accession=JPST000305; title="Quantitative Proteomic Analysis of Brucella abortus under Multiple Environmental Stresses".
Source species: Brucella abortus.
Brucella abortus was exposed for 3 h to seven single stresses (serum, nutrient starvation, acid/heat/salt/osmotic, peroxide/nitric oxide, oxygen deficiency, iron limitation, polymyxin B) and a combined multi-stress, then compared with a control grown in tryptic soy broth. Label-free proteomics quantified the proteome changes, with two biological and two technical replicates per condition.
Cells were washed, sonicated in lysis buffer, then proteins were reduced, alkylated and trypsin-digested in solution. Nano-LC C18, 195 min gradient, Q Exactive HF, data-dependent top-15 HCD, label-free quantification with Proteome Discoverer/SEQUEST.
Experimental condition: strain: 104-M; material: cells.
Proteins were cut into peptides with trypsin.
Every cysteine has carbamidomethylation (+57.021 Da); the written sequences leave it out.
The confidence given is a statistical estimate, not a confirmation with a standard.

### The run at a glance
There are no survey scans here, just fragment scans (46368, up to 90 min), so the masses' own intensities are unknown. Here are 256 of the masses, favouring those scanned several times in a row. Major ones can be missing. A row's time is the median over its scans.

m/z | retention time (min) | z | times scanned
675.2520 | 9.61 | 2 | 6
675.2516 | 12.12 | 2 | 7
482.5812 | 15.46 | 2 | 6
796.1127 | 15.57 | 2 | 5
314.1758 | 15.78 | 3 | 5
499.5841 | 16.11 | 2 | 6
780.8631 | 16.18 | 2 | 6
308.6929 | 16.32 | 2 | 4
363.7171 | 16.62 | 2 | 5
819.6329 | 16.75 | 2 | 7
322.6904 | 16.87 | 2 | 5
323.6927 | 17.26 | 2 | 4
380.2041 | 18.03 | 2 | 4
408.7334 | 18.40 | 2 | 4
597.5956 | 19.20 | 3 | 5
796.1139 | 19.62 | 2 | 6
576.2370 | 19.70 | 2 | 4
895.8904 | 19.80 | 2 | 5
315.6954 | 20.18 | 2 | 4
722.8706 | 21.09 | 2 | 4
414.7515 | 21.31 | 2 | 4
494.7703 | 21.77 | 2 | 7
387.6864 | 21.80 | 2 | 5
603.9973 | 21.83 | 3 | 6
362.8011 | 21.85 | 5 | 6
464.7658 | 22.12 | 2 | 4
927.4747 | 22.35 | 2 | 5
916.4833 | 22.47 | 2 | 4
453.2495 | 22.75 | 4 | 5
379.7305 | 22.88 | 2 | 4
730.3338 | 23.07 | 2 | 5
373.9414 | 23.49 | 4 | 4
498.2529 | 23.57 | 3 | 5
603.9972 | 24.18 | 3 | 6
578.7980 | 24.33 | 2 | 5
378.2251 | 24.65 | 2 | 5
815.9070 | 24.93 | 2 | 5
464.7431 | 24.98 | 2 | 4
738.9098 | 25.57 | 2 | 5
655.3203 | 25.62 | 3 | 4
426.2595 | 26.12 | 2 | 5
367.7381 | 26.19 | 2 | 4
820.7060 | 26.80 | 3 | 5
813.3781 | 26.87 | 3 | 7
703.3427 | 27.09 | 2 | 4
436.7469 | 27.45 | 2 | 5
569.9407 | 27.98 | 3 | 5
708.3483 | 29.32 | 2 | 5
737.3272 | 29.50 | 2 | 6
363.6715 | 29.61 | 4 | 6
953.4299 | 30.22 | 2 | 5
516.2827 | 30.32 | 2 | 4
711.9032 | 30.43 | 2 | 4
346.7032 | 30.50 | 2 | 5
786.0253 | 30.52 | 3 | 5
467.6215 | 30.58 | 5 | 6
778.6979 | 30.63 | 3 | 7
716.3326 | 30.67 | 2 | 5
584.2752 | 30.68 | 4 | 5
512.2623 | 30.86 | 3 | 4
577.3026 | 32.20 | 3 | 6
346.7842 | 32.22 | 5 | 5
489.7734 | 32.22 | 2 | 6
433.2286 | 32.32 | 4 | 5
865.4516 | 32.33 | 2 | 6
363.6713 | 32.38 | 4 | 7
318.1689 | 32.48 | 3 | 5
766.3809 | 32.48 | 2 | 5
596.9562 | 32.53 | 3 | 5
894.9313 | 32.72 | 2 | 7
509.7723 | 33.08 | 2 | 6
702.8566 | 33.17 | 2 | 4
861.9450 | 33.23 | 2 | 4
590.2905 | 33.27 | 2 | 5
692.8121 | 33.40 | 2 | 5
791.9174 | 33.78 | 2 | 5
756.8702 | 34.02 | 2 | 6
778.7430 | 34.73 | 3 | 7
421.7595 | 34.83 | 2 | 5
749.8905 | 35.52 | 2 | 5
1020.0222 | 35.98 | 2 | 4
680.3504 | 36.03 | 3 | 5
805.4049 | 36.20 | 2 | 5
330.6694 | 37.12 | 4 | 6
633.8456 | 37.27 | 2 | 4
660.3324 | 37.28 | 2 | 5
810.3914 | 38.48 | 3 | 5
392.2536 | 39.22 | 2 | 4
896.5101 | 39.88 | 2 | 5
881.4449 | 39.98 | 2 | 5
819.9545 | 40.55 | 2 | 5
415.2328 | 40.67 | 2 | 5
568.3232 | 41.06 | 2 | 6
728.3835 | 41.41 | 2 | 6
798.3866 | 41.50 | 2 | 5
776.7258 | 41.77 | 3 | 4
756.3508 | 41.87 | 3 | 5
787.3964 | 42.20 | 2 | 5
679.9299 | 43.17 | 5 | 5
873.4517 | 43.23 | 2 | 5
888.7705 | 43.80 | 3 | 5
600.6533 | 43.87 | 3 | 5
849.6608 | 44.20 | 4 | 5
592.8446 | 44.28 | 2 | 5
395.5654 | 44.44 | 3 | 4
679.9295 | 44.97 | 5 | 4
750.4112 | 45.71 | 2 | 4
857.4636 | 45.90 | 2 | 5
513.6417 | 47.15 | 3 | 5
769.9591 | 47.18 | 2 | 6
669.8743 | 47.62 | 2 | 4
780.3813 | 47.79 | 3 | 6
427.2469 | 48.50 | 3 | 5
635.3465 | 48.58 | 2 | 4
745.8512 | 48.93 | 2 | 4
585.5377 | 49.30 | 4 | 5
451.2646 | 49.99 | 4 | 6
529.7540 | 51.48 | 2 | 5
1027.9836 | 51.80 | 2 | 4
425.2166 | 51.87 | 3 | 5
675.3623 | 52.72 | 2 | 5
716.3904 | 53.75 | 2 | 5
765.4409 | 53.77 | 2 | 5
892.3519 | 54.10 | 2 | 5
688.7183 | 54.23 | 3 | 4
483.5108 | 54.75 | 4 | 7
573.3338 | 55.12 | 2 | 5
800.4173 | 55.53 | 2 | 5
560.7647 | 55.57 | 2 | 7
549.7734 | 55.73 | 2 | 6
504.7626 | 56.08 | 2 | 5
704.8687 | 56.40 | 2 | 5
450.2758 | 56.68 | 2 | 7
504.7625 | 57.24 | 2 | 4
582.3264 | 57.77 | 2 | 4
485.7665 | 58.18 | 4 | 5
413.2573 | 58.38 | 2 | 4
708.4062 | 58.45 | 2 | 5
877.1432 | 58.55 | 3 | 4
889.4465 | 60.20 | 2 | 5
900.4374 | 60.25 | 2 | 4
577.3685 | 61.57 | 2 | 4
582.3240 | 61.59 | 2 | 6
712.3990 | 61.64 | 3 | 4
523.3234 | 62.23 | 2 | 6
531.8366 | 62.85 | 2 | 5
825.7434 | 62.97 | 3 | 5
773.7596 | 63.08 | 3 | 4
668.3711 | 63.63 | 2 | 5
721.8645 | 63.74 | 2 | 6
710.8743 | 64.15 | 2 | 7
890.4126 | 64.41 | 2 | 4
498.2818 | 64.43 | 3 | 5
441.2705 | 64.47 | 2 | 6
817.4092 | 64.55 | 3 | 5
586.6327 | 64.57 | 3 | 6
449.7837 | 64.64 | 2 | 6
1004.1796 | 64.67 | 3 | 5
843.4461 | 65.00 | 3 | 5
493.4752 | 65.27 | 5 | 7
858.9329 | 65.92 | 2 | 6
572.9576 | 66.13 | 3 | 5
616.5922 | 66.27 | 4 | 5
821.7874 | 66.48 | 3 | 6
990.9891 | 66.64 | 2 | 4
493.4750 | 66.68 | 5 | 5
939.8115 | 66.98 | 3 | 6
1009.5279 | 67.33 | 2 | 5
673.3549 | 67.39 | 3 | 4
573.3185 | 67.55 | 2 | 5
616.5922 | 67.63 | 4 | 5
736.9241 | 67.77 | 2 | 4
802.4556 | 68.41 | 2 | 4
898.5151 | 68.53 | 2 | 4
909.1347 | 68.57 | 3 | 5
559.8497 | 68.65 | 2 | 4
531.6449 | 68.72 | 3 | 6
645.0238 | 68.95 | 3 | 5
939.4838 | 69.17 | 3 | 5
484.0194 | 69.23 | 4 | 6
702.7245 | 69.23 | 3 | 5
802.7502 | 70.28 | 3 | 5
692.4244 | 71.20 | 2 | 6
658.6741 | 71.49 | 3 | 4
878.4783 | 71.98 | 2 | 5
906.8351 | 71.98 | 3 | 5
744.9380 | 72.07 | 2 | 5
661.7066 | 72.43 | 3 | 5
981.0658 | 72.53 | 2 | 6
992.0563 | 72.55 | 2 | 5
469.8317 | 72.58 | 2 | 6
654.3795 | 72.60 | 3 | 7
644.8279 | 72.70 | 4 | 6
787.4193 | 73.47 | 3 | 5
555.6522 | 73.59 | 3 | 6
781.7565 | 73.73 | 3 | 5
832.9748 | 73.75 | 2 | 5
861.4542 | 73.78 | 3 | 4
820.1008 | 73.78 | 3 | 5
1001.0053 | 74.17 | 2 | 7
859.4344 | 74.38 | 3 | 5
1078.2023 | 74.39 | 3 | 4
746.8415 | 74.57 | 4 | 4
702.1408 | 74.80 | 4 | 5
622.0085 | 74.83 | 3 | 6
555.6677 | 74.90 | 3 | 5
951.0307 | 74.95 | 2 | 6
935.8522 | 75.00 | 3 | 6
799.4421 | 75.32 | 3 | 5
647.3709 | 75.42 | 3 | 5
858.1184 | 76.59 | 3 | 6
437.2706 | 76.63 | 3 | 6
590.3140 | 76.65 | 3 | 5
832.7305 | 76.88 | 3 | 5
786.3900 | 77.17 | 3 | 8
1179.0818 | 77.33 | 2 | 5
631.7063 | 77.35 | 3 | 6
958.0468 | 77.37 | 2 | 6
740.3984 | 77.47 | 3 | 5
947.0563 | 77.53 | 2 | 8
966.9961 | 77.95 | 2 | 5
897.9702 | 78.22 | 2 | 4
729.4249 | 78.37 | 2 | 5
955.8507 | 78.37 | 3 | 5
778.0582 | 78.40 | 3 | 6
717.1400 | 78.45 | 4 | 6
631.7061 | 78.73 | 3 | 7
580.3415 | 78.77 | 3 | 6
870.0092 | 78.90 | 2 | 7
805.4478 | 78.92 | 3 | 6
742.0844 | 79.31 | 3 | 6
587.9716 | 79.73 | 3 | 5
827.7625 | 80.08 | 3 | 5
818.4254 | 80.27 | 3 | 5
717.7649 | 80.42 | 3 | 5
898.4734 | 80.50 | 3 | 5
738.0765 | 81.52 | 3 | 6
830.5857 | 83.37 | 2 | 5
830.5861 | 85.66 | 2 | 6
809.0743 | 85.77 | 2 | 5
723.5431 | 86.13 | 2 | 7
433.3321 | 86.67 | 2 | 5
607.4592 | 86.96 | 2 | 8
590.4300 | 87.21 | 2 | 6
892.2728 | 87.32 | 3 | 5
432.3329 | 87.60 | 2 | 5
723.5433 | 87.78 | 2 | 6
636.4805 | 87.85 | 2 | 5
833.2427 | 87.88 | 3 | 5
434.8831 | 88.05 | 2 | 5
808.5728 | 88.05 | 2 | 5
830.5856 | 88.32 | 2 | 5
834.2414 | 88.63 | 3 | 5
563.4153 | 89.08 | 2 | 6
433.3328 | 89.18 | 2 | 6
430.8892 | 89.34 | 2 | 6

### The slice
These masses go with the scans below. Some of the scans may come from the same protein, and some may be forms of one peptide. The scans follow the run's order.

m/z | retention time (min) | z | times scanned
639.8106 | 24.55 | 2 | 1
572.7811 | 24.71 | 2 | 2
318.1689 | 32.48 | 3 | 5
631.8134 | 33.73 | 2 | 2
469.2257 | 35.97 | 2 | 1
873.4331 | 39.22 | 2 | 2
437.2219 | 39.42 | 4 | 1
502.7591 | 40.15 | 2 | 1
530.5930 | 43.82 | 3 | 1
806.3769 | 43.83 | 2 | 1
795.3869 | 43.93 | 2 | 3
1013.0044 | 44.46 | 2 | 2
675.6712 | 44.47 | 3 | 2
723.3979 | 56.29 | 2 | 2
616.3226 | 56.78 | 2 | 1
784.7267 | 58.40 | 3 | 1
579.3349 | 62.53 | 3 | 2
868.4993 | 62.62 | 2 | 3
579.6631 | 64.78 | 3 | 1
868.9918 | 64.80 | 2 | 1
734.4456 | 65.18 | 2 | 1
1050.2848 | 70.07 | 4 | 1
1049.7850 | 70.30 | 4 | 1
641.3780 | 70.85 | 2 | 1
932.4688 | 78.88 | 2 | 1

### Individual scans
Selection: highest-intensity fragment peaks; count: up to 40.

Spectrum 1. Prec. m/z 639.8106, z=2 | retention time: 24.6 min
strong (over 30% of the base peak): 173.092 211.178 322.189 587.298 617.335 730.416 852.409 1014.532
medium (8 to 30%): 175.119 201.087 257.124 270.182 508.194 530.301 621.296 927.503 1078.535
Fragment annotation: 173.092 = a2+ | 175.119 = y1+ | 201.087 = b2+ | 530.301 = y4+ | 617.335 = y5+ | 730.416 = y6+ | 927.503 = y9-CH4SO+ | 1014.532 = y10-CH4SO+ | 1078.535 = y10+
Suggested sequence: AESGGM(ox)ISNQLR (probable)
Source protein: Valine--tRNA ligase (valS, Q57DG5)

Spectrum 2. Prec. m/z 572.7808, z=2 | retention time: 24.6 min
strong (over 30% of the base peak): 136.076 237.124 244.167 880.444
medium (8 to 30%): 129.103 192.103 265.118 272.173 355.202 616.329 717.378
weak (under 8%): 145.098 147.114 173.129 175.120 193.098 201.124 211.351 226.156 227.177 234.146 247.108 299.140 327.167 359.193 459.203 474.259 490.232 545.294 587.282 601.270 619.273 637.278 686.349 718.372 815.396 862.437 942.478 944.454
Fragment annotation: 129.103 = y1-H2O+ | 136.076 = Imm-Y | 147.114 = y1+ | 226.156 = y2-H2O+ | 237.124 = a2+ | 244.167 = y2+ | 247.108 = b2-H2O+ | 265.118 = b2+ | 355.202 = y3-H2O+ | 359.193 = y7++ | 474.259 = y4+ | 545.294 = y5+ | 616.329 = y6+ | 717.378 = y7+ | 862.437 = y8-H2O+ | 880.444 = y8+
Suggested sequence: TYYTAATEPK (confident)
Source protein: Valine--tRNA ligase (valS, Q57DG5)

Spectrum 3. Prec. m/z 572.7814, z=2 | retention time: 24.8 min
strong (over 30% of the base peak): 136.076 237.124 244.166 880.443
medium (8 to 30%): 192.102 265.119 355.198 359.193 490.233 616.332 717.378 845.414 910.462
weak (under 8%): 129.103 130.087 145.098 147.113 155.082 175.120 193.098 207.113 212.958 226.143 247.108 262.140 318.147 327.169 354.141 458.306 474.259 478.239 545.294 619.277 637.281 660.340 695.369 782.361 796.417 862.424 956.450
The same precursor as scan 2 and at about the same time. The peaks in common include that scan's y1+, y2+, y4+, y5+, y6+, y7+, y7++ and y8+.
Fragment annotation: 129.103 = y1-H2O+ | 130.087 = y1-NH3+ | 136.076 = Imm-Y | 147.113 = y1+ | 237.124 = a2+ | 244.166 = y2+ | 247.108 = b2-H2O+ | 265.119 = b2+ | 355.198 = y3-H2O+ | 359.193 = y7++ | 474.259 = y4+ | 545.294 = y5+ | 616.332 = y6+ | 717.378 = y7+ | 862.424 = y8-H2O+ | 880.443 = y8+
Suggested sequence: TYYTAATEPK (confident)
Source protein: Valine--tRNA ligase (valS, Q57DG5)

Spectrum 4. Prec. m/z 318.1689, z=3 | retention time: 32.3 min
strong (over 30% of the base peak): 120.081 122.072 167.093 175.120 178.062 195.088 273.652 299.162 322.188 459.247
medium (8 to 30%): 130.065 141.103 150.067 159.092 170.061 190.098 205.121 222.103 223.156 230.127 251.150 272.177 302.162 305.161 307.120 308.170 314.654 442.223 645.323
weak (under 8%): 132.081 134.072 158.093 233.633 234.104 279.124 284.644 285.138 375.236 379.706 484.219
Fragment annotation: 120.081 = Imm-F | 158.093 = y1-NH3+ | 159.092 = Imm-W | 167.093 = a2+ | 175.120 = y1+ | 195.088 = b2+ | 223.156 = internal HL-CO | 230.127 = y3++ | 251.150 = internal HL | 299.162 = y6+++ | 305.161 = y2-NH3+ | 308.170 = b3+ | 314.654 = y4-NH3++ | 322.188 = y2+ | 379.706 = y5++ | 442.223 = y3-NH3+ | 459.247 = y3+ | 645.323 = y4+
Suggested sequence: GHLWHFR (confident)
Source protein: Valine--tRNA ligase (valS, Q57DG5)

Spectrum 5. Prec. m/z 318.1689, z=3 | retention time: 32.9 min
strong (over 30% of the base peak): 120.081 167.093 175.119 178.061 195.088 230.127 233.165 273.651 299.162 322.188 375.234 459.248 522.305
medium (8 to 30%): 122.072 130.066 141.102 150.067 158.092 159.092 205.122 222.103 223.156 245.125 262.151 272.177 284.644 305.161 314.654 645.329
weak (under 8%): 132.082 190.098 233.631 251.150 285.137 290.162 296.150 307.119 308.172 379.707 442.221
Same precursor as scan 4. The peaks in common include scan 4's b3+, y1+, y2+, y3+, y3++, y4+, y5++ and y6+++.
Fragment annotation: 120.081 = Imm-F | 158.092 = y1-NH3+ | 159.092 = Imm-W | 167.093 = a2+ | 175.119 = y1+ | 195.088 = b2+ | 223.156 = internal HL-CO | 230.127 = y3++ | 251.150 = internal HL | 285.137 = internal HF | 290.162 = b3-H2O+ | 299.162 = y6+++ | 305.161 = y2-NH3+ | 308.172 = b3+ | 314.654 = y4-NH3++ | 322.188 = y2+ | 379.707 = y5++ | 442.221 = y3-NH3+ | 459.248 = y3+ | 645.329 = y4+
Suggested sequence: GHLWHFR (confident)
Source protein: Valine--tRNA ligase (valS, Q57DG5)

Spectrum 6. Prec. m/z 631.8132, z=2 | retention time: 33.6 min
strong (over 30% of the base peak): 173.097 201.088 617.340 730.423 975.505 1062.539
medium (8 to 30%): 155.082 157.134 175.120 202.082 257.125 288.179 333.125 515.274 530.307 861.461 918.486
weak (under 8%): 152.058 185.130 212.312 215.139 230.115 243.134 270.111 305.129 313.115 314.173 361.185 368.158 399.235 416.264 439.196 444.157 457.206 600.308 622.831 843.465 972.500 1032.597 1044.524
Compared with scan 1, this peptide measures about 15.99 Da lighter. The peaks in common include that scan's b2+, y1+, y4+, y5+ and y6+. Shifted by that mass: that scan's y10+ to 1062.539.
Fragment annotation: 175.120 = y1+ | 201.088 = b2+ | 202.082 = internal SN | 270.111 = b3-H2O+ | 333.125 = internal SGGM | 399.235 = y3-NH3+ | 416.264 = y3+ | 530.307 = y4+ | 600.308 = y5-NH3+ | 617.340 = y5+ | 730.423 = y6+ | 861.461 = y7+ | 918.486 = y8+ | 975.505 = y9+ | 1044.524 = y10-H2O+ | 1062.539 = y10+
Suggested sequence: AESGGMISNQLR (confident)
Source protein: Valine--tRNA ligase (valS, Q57DG5)

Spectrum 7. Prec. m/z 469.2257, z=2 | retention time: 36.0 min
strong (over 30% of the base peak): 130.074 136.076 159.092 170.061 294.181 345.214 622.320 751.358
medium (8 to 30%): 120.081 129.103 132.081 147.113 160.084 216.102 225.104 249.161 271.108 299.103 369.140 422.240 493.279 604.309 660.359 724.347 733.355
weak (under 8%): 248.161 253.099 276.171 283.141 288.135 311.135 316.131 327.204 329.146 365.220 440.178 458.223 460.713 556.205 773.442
Fragment annotation: 120.081 = Imm-F | 129.103 = y1-H2O+ | 147.113 = y1+ | 159.092 = Imm-W | 276.171 = y2-H2O+ | 288.135 = a2+ | 294.181 = y2+ | 316.131 = b2+ | 329.146 = internal EAGA | 365.220 = y3+ | 422.240 = y4+ | 460.713 = parent-NH3++ | 493.279 = y5+ | 604.309 = y6-H2O+ | 622.320 = y6+ | 733.355 = y7-H2O+ | 751.358 = y7+
Suggested sequence: WEEAGAFK (confident)
Source protein: Valine--tRNA ligase (valS, Q57DG5)

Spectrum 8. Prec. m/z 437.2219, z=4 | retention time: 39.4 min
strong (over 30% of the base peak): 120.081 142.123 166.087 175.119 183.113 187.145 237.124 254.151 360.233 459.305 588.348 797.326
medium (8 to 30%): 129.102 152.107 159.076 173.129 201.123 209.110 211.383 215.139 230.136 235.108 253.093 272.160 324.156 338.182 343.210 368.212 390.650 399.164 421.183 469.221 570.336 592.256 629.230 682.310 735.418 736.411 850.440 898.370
Fragment annotation: 120.081 = Imm-F | 175.119 = y1+ | 187.145 = a2+ | 215.139 = b2+ | 253.093 = internal HD | 343.210 = y3-NH3+ | 360.233 = y3+ | 368.212 = y6++ | 421.183 = internal PAHD | 459.305 = y4+ | 570.336 = y5-H2O+ | 588.348 = y5+ | 735.418 = y6+ | 850.440 = y7+
Suggested sequence: ITPAHDFNDFEVGKR (confident)
Source protein: Valine--tRNA ligase (valS, Q57DG5)

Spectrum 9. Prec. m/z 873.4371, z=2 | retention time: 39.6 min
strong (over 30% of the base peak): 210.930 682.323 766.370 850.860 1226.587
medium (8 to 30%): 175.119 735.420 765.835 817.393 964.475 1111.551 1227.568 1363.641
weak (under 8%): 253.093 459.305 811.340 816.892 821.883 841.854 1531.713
The same neutral mass as scan 8, in a different charge state and at about the same time. Shared peaks include that scan's y1+, y4+ and y6+.
Fragment annotation: 175.119 = y1+ | 253.093 = internal HD | 459.305 = y4+ | 682.323 = y11++ | 735.420 = y6+ | 766.370 = y13++ | 816.892 = y14++ | 817.393 = y14++ M+1 | 1111.551 = y9+ | 1226.587 = y10+ | 1363.641 = y11+
Suggested sequence: ITPAHDFNDFEVGKR (confident)
Source protein: Valine--tRNA ligase (valS, Q57DG5)

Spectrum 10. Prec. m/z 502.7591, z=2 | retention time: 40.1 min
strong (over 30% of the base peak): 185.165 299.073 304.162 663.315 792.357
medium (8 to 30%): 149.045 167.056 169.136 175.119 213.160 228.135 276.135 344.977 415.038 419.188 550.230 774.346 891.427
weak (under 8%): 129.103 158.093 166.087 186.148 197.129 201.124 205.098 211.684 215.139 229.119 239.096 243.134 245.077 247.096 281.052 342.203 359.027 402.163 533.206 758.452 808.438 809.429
Fragment annotation: 158.093 = y1-NH3+ | 175.119 = y1+ | 185.165 = a2+ | 201.124 = internal VE-CO | 213.160 = b2+ | 215.139 = internal EL-CO | 229.119 = internal VE | 243.134 = internal EL | 245.077 = internal DE | 304.162 = y2+ | 342.203 = b3+ | 402.163 = y3-NH3+ | 419.188 = y3+ | 533.206 = y4-NH3+ | 550.230 = y4+ | 663.315 = y5+ | 774.346 = y6-H2O+ | 792.357 = y6+ | 891.427 = y7+
Suggested sequence: IVELMDER (confident)
Source protein: Valine--tRNA ligase (valS, Q57DG5)

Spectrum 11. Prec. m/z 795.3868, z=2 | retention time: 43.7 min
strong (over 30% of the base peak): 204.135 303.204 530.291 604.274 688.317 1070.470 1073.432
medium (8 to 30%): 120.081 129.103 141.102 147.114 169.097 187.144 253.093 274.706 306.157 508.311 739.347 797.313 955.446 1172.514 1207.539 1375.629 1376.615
Against scan 9, this peptide measures about 156.10 Da lighter. Moved by the same mass, divided by the ion's charge: scan 9's y4+ to 303.204 (y3+ here), y9+ to 955.446 (y8+ here), y10+ to 1070.470 (y9+ here), y11+ to 1207.539 (y10+ here), y11++ to 604.274 (y10++ here).
Fragment annotation: 120.081 = Imm-F | 129.103 = y1-H2O+ | 141.102 = internal PA-CO | 147.114 = y1+ | 169.097 = internal PA | 187.144 = a2+ | 204.135 = y2+ | 253.093 = internal HD | 303.204 = y3+ | 306.157 = internal PAH | 604.274 = y10++ | 688.317 = y12++ | 955.446 = y8+ | 1070.470 = y9+ | 1207.539 = y10+ | 1375.629 = y12+
Suggested sequence: ITPAHDFNDFEVGK (confident)
Source protein: Valine--tRNA ligase (valS, Q57DG5)

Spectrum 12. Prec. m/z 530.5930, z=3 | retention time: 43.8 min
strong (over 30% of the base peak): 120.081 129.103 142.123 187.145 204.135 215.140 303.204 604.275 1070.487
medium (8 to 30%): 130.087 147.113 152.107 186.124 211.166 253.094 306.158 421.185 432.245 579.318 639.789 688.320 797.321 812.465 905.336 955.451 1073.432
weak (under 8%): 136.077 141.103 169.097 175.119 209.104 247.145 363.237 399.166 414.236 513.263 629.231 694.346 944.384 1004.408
The same neutral mass as scan 11, at another charge and at about the same time. Shared peaks include that scan's y1+, y2+, y3+, y8+, y9+, y10++ and y12++.
Fragment annotation: 120.081 = Imm-F | 129.103 = y1-H2O+ | 130.087 = y1-NH3+ | 141.103 = internal PA-CO | 147.113 = y1+ | 152.107 = y3++ | 169.097 = internal PA | 186.124 = y2-H2O+ | 187.145 = a2+ | 204.135 = y2+ | 209.104 = internal AH | 215.140 = b2+ | 253.094 = internal HD | 303.204 = y3+ | 306.158 = internal PAH | 414.236 = y4-H2O+ | 421.185 = internal PAHD | 432.245 = y4+ | 579.318 = y5+ | 604.275 = y10++ | 639.789 = y11++ | 688.320 = y12++ | 694.346 = y6+ | 955.451 = y8+ | 1070.487 = y9+
Suggested sequence: ITPAHDFNDFEVGK (confident)
Source protein: Valine--tRNA ligase (valS, Q57DG5)

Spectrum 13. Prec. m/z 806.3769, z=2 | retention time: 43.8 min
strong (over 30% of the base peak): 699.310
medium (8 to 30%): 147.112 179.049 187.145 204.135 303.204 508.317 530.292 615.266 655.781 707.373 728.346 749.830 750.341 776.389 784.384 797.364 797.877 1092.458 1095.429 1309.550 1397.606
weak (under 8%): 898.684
Relative to scan 11, this peptide measures about 21.98 Da heavier. Shared peaks include scan 11's y1+, y2+ and y3+. Shifted by that mass, divided by the ion's charge: that scan's y9+ to 1092.458, y10++ to 615.266, y12+ to 1397.606, y12++ to 699.310.
Fragment annotation: 147.112 = y1+ | 187.145 = a2+ | 204.135 = y2+ | 303.204 = y3+ | 615.266 = y10++ | 699.310 = y12++ | 749.830 = y13++ | 797.364 = parent-H2O++ | 1092.458 = y9+ | 1309.550 = b11+ | 1397.606 = y12+
Suggested sequence: ITPAHDFNDFEVGK with a sodium ion in place of a proton (+21.982 Da) (unlocalised) (probable)
Source protein: Valine--tRNA ligase (valS, Q57DG5)

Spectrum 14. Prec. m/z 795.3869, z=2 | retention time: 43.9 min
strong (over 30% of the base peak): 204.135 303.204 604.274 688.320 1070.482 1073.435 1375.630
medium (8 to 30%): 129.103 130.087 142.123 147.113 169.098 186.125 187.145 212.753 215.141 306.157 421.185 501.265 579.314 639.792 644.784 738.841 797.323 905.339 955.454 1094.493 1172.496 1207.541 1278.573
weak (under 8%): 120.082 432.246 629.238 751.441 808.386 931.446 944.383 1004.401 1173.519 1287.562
The same precursor as scan 11 and at about the same time. Shared peaks include that scan's y2+, y3+, y8+, y9+, y10+, y10++, y12+ and y12++.
Fragment annotation: 120.082 = Imm-F | 129.103 = y1-H2O+ | 130.087 = y1-NH3+ | 147.113 = y1+ | 169.098 = internal PA | 186.125 = y2-H2O+ | 187.145 = a2+ | 204.135 = y2+ | 215.141 = b2+ | 303.204 = y3+ | 306.157 = internal PAH | 421.185 = internal PAHD | 432.246 = y4+ | 579.314 = y5+ | 604.274 = y10++ | 639.792 = y11++ | 688.320 = y12++ | 738.841 = y13++ | 808.386 = y7+ | 955.454 = y8+ | 1070.482 = y9+ | 1207.541 = y10+ | 1278.573 = y11+ | 1287.562 = b11+ | 1375.630 = y12+
Suggested sequence: ITPAHDFNDFEVGK (confident)
Source protein: Valine--tRNA ligase (valS, Q57DG5)

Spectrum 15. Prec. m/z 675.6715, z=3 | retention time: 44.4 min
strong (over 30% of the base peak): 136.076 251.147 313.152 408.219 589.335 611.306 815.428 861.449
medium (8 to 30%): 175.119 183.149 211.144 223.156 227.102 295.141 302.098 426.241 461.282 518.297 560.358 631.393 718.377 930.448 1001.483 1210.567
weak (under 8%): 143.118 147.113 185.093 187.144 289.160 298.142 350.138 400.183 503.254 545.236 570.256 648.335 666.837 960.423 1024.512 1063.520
Fragment annotation: 136.076 = Imm-Y | 147.113 = y1+ | 183.149 = internal IP-CO | 211.144 = internal IP | 223.156 = a2+ | 227.102 = internal PE | 251.147 = b2+ | 298.142 = internal PEA | 302.098 = internal ADD | 350.138 = internal DYA | 408.219 = y9++ | 461.282 = b4+ | 518.297 = y6+ | 560.358 = b5+ | 589.335 = y7+ | 611.306 = internal PIVADD | 631.393 = b6+ | 718.377 = y8+ | 815.428 = y9+ | 861.449 = b8+ | 930.448 = y10+ | 1001.483 = y11+ | 1024.512 = b9+ | 1210.567 = b11+
Suggested sequence: HIPIVADDYADPEAGSGAVK (confident)
Source protein: Valine--tRNA ligase (valS, Q57DG5)

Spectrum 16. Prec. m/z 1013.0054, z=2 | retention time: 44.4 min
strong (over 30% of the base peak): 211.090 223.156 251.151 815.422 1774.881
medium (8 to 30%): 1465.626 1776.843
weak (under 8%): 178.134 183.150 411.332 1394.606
Fragment annotation: 223.156 = a2+ | 251.151 = b2+ | 815.422 = y9+ | 1394.606 = y14+ | 1465.626 = y15+ | 1774.881 = y18+
Suggested sequence: HIPIVADDYADPEAGSGAVK (possible)
Source protein: Valine--tRNA ligase (valS, Q57DG5), if the peptide is right

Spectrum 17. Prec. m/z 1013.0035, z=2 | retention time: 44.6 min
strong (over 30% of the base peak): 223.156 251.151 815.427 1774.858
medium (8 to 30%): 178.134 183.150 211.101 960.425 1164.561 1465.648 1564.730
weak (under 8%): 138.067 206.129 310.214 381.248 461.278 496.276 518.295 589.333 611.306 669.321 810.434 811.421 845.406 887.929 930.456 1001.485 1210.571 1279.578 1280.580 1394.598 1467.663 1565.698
Same neutral mass as scan 15, at another charge and at about the same time. The peaks in common include that scan's b2+, b11+, y6+, y7+, y9+, y10+ and y11+.
Fragment annotation: 223.156 = a2+ | 251.151 = b2+ | 310.214 = internal PIV | 381.248 = internal PIVA | 496.276 = internal PIVAD | 518.295 = y6+ | 589.333 = y7+ | 611.306 = internal PIVADD | 815.427 = y9+ | 887.929 = y18++ | 930.456 = y10+ | 1001.485 = y11+ | 1164.561 = y12+ | 1210.571 = b11+ | 1279.578 = y13+ | 1280.580 = y13+ M+1 | 1394.598 = y14+ | 1465.648 = y15+ | 1564.730 = b15+ | 1774.858 = y18+
Suggested sequence: HIPIVADDYADPEAGSGAVK (confident)
Source protein: Valine--tRNA ligase (valS, Q57DG5)

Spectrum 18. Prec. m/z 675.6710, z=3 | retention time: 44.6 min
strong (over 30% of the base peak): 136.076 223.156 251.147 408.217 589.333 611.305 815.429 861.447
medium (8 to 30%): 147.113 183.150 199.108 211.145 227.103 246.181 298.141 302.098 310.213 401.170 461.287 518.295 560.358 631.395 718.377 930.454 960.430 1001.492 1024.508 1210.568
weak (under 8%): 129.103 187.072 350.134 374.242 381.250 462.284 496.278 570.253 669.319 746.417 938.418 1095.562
The same neutral mass as scan 17, in a different charge state and at about the same time. The peaks in common include scan 17's b2+, b11+, y6+, y7+, y9+, y10+ and y11+.
Fragment annotation: 129.103 = y1-H2O+ | 136.076 = Imm-Y | 147.113 = y1+ | 183.150 = internal IP-CO | 187.072 = internal AD | 199.108 = internal PE-CO | 211.145 = internal IP | 223.156 = a2+ | 227.103 = internal PE | 246.181 = y2+ | 251.147 = b2+ | 298.141 = internal PEA | 302.098 = internal ADD | 310.213 = internal PIV | 350.134 = internal DYA | 374.242 = y4+ | 381.250 = internal PIVA | 401.170 = internal VADD | 408.217 = y9++ | 461.287 = b4+ | 496.278 = internal PIVAD | 518.295 = y6+ | 560.358 = b5+ | 589.333 = y7+ | 611.305 = internal PIVADD | 631.395 = b6+ | 718.377 = y8+ | 746.417 = b7+ | 815.429 = y9+ | 861.447 = b8+ | 930.454 = y10+ | 1001.492 = y11+ | 1024.508 = b9+ | 1095.562 = b10+ | 1210.568 = b11+
Suggested sequence: HIPIVADDYADPEAGSGAVK (confident)
Source protein: Valine--tRNA ligase (valS, Q57DG5)

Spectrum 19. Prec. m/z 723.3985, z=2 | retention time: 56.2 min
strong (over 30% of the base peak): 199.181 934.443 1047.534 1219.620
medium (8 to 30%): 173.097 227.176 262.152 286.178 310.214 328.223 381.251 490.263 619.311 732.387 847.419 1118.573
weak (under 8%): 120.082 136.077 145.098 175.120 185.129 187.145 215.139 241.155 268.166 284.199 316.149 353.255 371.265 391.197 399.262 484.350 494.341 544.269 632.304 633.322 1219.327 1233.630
Fragment annotation: 175.120 = y1+ | 185.129 = internal AI | 187.145 = internal LT-CO | 199.181 = a2+ | 215.139 = internal LT | 227.176 = b2+ | 262.152 = y2+ | 268.166 = internal LTA-H2O | 286.178 = internal LTA | 310.214 = b3-H2O+ | 316.149 = internal ISD | 328.223 = b3+ | 371.265 = a4+ | 381.251 = b4-H2O+ | 391.197 = y3+ | 399.262 = b4+ | 490.263 = y4+ | 494.341 = b5-H2O+ | 619.311 = y5+ | 732.387 = y6+ | 847.419 = y7+ | 934.443 = y8+ | 1047.534 = y9+ | 1118.573 = y10+ | 1219.620 = y11+
Suggested sequence: LLTAISDIEVESR (confident)
Source protein: Valine--tRNA ligase (valS, Q57DG5)

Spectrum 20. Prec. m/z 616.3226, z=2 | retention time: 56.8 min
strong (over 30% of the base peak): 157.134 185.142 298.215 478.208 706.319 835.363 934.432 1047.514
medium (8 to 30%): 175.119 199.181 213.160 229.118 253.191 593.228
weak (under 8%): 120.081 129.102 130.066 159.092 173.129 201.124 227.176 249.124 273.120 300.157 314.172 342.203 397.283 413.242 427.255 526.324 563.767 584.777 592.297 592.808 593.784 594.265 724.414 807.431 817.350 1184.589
Fragment annotation: 157.134 = a2+ | 175.119 = y1+ | 199.181 = internal LI-CO | 201.124 = internal VE-CO | 213.160 = internal IV | 227.176 = internal LI | 229.118 = internal VE | 273.120 = y2-NH3+ | 298.215 = b3+ | 342.203 = internal IVE | 397.283 = b4+ | 478.208 = y4+ | 526.324 = b5+ | 706.319 = y6+ | 817.350 = y7-H2O+ | 835.363 = y7+ | 934.432 = y8+ | 1047.514 = y9+
Suggested sequence: ALIVELDGMDR (confident)
Source protein: Valine--tRNA ligase (valS, Q57DG5)

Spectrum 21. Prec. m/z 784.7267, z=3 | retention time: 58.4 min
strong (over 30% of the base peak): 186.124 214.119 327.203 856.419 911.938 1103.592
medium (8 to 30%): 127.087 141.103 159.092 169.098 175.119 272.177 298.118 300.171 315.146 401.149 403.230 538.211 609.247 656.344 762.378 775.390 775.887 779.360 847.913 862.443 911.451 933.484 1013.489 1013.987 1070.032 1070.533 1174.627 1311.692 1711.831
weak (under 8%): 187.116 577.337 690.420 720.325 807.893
Fragment annotation: 159.092 = Imm-W | 175.119 = y1+ | 186.124 = a2+ | 214.119 = b2+ | 272.177 = internal LW-CO | 300.171 = internal LW | 315.146 = internal WQ | 327.203 = b3+ | 401.149 = internal PGMD | 403.230 = y3+ | 538.211 = internal PGMDH | 609.247 = internal PGMDHA | 656.344 = y12++ | 807.893 = y15++ | 847.913 = y16-NH3++ | 856.419 = y16++ | 862.443 = y7+ | 911.451 = y17-H2O++ | 911.938 = y17-NH3++ | 933.484 = y8+ | 1013.489 = y18++ | 1013.987 = y18++ M+1 | 1070.032 = y19++ | 1070.533 = y19++ M+1 | 1103.592 = y10+ | 1174.627 = y11+ | 1311.692 = y12+ | 1711.831 = y16+
Suggested sequence: NVLWQPGMDHAGIATQMVVER (confident)
Source protein: Valine--tRNA ligase (valS, Q57DG5)

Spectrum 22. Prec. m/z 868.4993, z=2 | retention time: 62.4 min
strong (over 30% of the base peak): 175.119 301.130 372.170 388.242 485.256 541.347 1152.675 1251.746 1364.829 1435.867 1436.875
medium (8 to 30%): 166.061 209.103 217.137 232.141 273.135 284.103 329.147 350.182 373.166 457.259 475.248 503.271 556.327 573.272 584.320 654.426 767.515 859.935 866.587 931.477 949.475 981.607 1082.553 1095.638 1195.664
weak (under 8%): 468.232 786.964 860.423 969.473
Fragment annotation: 175.119 = y1+ | 209.103 = internal HA | 232.141 = y2+ | 273.135 = a2+ | 301.130 = b2+ | 329.147 = internal NDV | 372.170 = b3+ | 457.259 = a4+ | 485.256 = b4+ | 541.347 = y5+ | 556.327 = a5+ | 584.320 = b5+ | 654.426 = y6+ | 767.515 = y7+ | 786.964 = y15++ | 866.587 = y8+ | 969.473 = b9+ | 981.607 = y9+ | 1082.553 = b10+ | 1152.675 = y11+ | 1195.664 = b11+ | 1251.746 = y12+ | 1364.829 = y13+ | 1435.867 = y14+ | 1436.875 = y14+ M+1
Suggested sequence: YHALVGNDVILPLVGR (confident)
Source protein: Valine--tRNA ligase (valS, Q57DG5)

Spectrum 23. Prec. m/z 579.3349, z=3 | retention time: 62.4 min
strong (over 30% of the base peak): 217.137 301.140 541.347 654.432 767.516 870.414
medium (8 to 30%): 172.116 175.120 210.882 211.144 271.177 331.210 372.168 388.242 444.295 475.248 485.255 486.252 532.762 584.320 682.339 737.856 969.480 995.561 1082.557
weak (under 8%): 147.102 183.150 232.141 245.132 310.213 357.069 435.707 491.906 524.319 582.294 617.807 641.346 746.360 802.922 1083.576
Same neutral mass as scan 22, in a different charge state and at about the same time. Recurring here: that scan's b5+, b9+, b10+, y1+, y2+, y5+, y6+ and y7+.
Fragment annotation: 175.120 = y1+ | 183.150 = internal LP-CO | 211.144 = internal LP | 232.141 = y2+ | 271.177 = y5++ | 310.213 = internal PLV | 331.210 = y3+ | 372.168 = b3+ | 435.707 = b8++ | 444.295 = y4+ | 485.255 = b4+ | 524.319 = y5-NH3+ | 541.347 = y5+ | 584.320 = b5+ | 641.346 = b6+ | 654.432 = y6+ | 767.516 = y7+ | 870.414 = b8+ | 969.480 = b9+ | 1082.557 = b10+
Suggested sequence: YHALVGNDVILPLVGR (confident)
Source protein: Valine--tRNA ligase (valS, Q57DG5)

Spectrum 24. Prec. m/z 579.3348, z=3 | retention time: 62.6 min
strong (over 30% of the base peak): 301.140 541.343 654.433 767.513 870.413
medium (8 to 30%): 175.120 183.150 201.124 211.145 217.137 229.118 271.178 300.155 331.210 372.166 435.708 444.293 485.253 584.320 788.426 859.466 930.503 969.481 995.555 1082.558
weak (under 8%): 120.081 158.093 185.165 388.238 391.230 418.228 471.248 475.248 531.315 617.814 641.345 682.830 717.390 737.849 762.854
Same precursor as scan 23 and at about the same time. Shared peaks include that scan's b10+, y1+, y3+, y4+, y5+, y5++, y6+ and y7+.
Fragment annotation: 158.093 = y1-NH3+ | 175.120 = y1+ | 183.150 = internal LP-CO | 211.145 = internal LP | 271.178 = y5++ | 331.210 = y3+ | 372.166 = b3+ | 435.708 = b8++ | 444.293 = y4+ | 485.253 = b4+ | 541.343 = y5+ | 584.320 = b5+ | 641.345 = b6+ | 654.433 = y6+ | 767.513 = y7+ | 870.413 = b8+ | 969.481 = b9+ | 1082.558 = b10+
Suggested sequence: YHALVGNDVILPLVGR (confident)
Source protein: Valine--tRNA ligase (valS, Q57DG5)

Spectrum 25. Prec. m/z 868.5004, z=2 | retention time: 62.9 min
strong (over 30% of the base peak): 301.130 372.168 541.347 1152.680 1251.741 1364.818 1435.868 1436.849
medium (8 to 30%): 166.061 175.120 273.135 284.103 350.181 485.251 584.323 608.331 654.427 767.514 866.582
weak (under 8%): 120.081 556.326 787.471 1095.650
Same precursor as scan 22. Shared peaks include scan 22's y5+, y6+, y7+, y8+, y11+, y12+, y13+ and y14+.
Fragment annotation: 175.120 = y1+ | 273.135 = a2+ | 301.130 = b2+ | 372.168 = b3+ | 485.251 = b4+ | 541.347 = y5+ | 556.326 = a5+ | 584.323 = b5+ | 654.427 = y6+ | 767.514 = y7+ | 866.582 = y8+ | 1095.650 = y10+ | 1152.680 = y11+ | 1251.741 = y12+ | 1364.818 = y13+ | 1435.868 = y14+
Suggested sequence: YHALVGNDVILPLVGR (confident)
Source protein: Valine--tRNA ligase (valS, Q57DG5)

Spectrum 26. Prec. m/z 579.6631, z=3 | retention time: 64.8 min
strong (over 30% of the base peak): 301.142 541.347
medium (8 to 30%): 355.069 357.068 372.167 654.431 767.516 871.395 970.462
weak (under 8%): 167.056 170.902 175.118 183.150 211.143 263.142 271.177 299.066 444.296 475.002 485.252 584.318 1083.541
Against scan 25, the neutral mass is about 0.98 Da heavier. Recurring here: that scan's b3+, b4+, b5+, y1+, y5+, y6+ and y7+.
Fragment annotation: 175.118 = y1+ | 183.150 = internal LP-CO | 211.143 = internal LP | 271.177 = y5++ | 372.167 = b3+ | 444.296 = y4+ | 485.252 = b4+ | 541.347 = y5+ | 584.318 = b5+ | 654.431 = y6+ | 767.516 = y7+ | 871.395 = b8+ | 970.462 = b9+ | 1083.541 = b10+
Suggested sequence: YHALVGN(deam)DVILPLVGR (probable)
Source protein: Valine--tRNA ligase (valS, Q57DG5)

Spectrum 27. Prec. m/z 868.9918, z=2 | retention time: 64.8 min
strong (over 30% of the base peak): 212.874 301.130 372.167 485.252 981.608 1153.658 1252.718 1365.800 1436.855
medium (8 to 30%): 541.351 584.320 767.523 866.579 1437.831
The same neutral mass as scan 26, in a different charge state and at about the same time. The peaks in common include that scan's b3+, b4+, b5+, y5+ and y7+.
Fragment annotation: 301.130 = b2+ | 372.167 = b3+ | 485.252 = b4+ | 541.351 = y5+ | 584.320 = b5+ | 767.523 = y7+ | 866.579 = y8+ | 981.608 = y9+ | 1153.658 = y11+ | 1252.718 = y12+ | 1365.800 = y13+ | 1436.855 = y14+
Suggested sequence: YHALVGN(deam)DVILPLVGR (confident)
Source protein: Valine--tRNA ligase (valS, Q57DG5)

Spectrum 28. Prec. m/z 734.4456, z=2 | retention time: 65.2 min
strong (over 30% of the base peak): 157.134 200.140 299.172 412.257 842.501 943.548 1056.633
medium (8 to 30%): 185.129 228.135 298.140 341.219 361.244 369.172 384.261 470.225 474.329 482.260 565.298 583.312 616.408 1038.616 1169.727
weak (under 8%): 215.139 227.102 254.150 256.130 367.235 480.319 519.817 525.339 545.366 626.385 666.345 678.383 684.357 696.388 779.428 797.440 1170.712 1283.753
Fragment annotation: 157.134 = a2+ | 185.129 = b2+ | 200.140 = internal IN-CO | 215.139 = internal LT | 227.102 = internal PE | 228.135 = internal IN | 298.140 = internal PEA | 299.172 = b3+ | 341.219 = internal INI | 361.244 = y3+ | 384.261 = a4+ | 412.257 = b4+ | 474.329 = y4+ | 482.260 = internal PEAAI | 519.817 = y10-H2O++ | 525.339 = b5+ | 545.366 = y5+ | 583.312 = internal PEAAIT | 616.408 = y6+ | 626.385 = b6+ | 842.501 = y8+ | 943.548 = y9+ | 1038.616 = y10-H2O+ | 1056.633 = y10+ | 1169.727 = y11+ | 1283.753 = y12+
Suggested sequence: AINILTPEAAITLK (confident)
Source protein: Valine--tRNA ligase (valS, Q57DG5)

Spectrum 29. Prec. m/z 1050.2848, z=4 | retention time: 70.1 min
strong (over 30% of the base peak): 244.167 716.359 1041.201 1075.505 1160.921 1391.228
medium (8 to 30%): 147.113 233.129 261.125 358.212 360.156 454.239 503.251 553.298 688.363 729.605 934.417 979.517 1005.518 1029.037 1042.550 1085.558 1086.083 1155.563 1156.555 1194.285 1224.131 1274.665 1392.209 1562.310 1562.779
Fragment annotation: 147.113 = y1+ | 233.129 = a2+ | 244.167 = y2+ | 261.125 = b2+ | 358.212 = y3+ | 360.156 = internal PFD | 503.251 = b4+ | 553.298 = internal PLENV | 688.363 = a6+ | 716.359 = b6+ | 979.517 = y19++ | 1029.037 = y20++ | 1041.201 = y29+++ | 1075.505 = b9+ | 1155.563 = b20++ | 1160.921 = y32+++ | 1391.228 = y26++
Suggested sequence: YPLENVPFDPENPHTYIIVATTRPETMLGDTGVAVNPK isolated at M+2 (probable)
Source protein: Valine--tRNA ligase (valS, Q57DG5)

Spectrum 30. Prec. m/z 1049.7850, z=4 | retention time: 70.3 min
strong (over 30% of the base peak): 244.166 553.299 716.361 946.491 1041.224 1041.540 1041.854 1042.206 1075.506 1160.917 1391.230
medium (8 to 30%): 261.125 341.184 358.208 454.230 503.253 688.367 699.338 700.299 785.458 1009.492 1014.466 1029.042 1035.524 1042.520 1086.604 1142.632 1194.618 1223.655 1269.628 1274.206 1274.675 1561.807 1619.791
Fragment annotation: 244.166 = y2+ | 261.125 = b2+ | 341.184 = y3-NH3+ | 358.208 = y3+ | 454.230 = internal PLEN | 503.253 = b4+ | 553.299 = internal PLENV | 688.367 = a6+ | 699.338 = b6-NH3+ | 700.299 = internal PFDPEN | 716.361 = b6+ | 785.458 = y8+ | 1029.042 = y20++ | 1041.224 = y29+++ | 1075.506 = b9+ | 1160.917 = y32+++ | 1223.655 = y23++ | 1391.230 = y26++
Suggested sequence: YPLENVPFDPENPHTYIIVATTRPETMLGDTGVAVNPK (probable)
Source protein: Valine--tRNA ligase (valS, Q57DG5)

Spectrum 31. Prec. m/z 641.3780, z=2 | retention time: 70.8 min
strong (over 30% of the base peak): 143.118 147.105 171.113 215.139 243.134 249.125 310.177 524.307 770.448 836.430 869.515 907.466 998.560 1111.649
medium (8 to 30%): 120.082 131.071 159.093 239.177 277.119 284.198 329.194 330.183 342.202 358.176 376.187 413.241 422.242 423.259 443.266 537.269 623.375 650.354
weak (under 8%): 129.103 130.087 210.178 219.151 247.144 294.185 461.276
Fragment annotation: 120.082 = Imm-F | 129.103 = y1-H2O+ | 130.087 = y1-NH3+ | 143.118 = a2+ | 171.113 = b2+ | 215.139 = internal TL | 219.151 = internal VF-CO | 243.134 = internal LE | 247.144 = internal VF | 284.198 = b3+ | 310.177 = y2+ | 342.202 = internal VLE | 358.176 = internal EVF-H2O | 376.187 = internal EVF | 413.241 = b4+ | 423.259 = y3+ | 461.276 = internal FVTL | 524.307 = y4+ | 623.375 = y5+ | 770.448 = y6+ | 869.515 = y7+ | 998.560 = y8+ | 1111.649 = y9+
Suggested sequence: AVLEVFVTLYK (confident)
Source protein: Valine--tRNA ligase (valS, Q57DG5)

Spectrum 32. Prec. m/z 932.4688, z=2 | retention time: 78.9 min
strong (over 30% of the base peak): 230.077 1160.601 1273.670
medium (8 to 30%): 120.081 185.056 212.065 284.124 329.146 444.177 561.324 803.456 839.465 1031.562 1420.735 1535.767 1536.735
Fragment annotation: 120.081 = Imm-F | 212.065 = b2-H2O+ | 230.077 = b2+ | 329.146 = b3+ | 444.177 = b4+ | 561.324 = y5+ | 803.456 = y7+ | 1031.562 = y9+ | 1160.601 = y10+ | 1273.670 = y11+ | 1420.735 = y12+ | 1535.767 = y13+
Suggested sequence: DNVDFLEDLELTAELK (confident)
Source protein: Valine--tRNA ligase (valS, Q57DG5)

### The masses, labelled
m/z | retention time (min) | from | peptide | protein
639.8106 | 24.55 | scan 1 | AESGGM(ox)ISNQLR | valS
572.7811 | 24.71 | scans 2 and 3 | TYYTAATEPK | valS
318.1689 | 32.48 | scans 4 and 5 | GHLWHFR | valS
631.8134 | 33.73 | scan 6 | AESGGMISNQLR | valS
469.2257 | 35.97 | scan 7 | WEEAGAFK | valS
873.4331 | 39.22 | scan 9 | ITPAHDFNDFEVGKR | valS
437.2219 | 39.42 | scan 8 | ITPAHDFNDFEVGKR | valS
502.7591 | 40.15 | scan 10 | IVELMDER | valS
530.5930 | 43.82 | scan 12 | ITPAHDFNDFEVGK | valS
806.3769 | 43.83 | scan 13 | ITPAHDFNDFEVGK plus a sodium ion in place of a proton (+21.982 Da), site not determined | valS
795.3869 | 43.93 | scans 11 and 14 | ITPAHDFNDFEVGK | valS
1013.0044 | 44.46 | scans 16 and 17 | HIPIVADDYADPEAGSGAVK | valS
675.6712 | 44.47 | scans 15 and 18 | HIPIVADDYADPEAGSGAVK | valS
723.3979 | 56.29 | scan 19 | LLTAISDIEVESR | valS
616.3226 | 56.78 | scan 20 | ALIVELDGMDR | valS
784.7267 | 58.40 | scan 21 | NVLWQPGMDHAGIATQMVVER | valS
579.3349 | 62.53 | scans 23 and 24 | YHALVGNDVILPLVGR | valS
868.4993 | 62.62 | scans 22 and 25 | YHALVGNDVILPLVGR | valS
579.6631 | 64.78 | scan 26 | YHALVGN(deam)DVILPLVGR | valS
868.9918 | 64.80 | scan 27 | YHALVGN(deam)DVILPLVGR | valS
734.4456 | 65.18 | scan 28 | AINILTPEAAITLK | valS
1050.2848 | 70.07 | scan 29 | YPLENVPFDPENPHTYIIVATTRPETMLGDTGVAVNPK isolated at M+2 | valS
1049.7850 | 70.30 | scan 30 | YPLENVPFDPENPHTYIIVATTRPETMLGDTGVAVNPK | valS
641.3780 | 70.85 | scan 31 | AVLEVFVTLYK | valS
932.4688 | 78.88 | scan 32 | DNVDFLEDLELTAELK | valS

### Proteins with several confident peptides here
- Scans 1, 2, 3, 4, 5, 6, 7, 8, 9, 10, 11, 12, 13, 14, 15, 17, 18, 19, 20, 21, 22, 23, 24, 25, 26, 27, 28, 29, 30, 31 and 32: 16 peptides of Valine--tRNA ligase (valS, Q57DG5). These scans cover residues 5-14, 19-26, 75-95, 122-133, 155-165, 182-194, 198-242, 246-296, 301-341 and 348-355 of its 910 residues. Scan 16 may belong here too.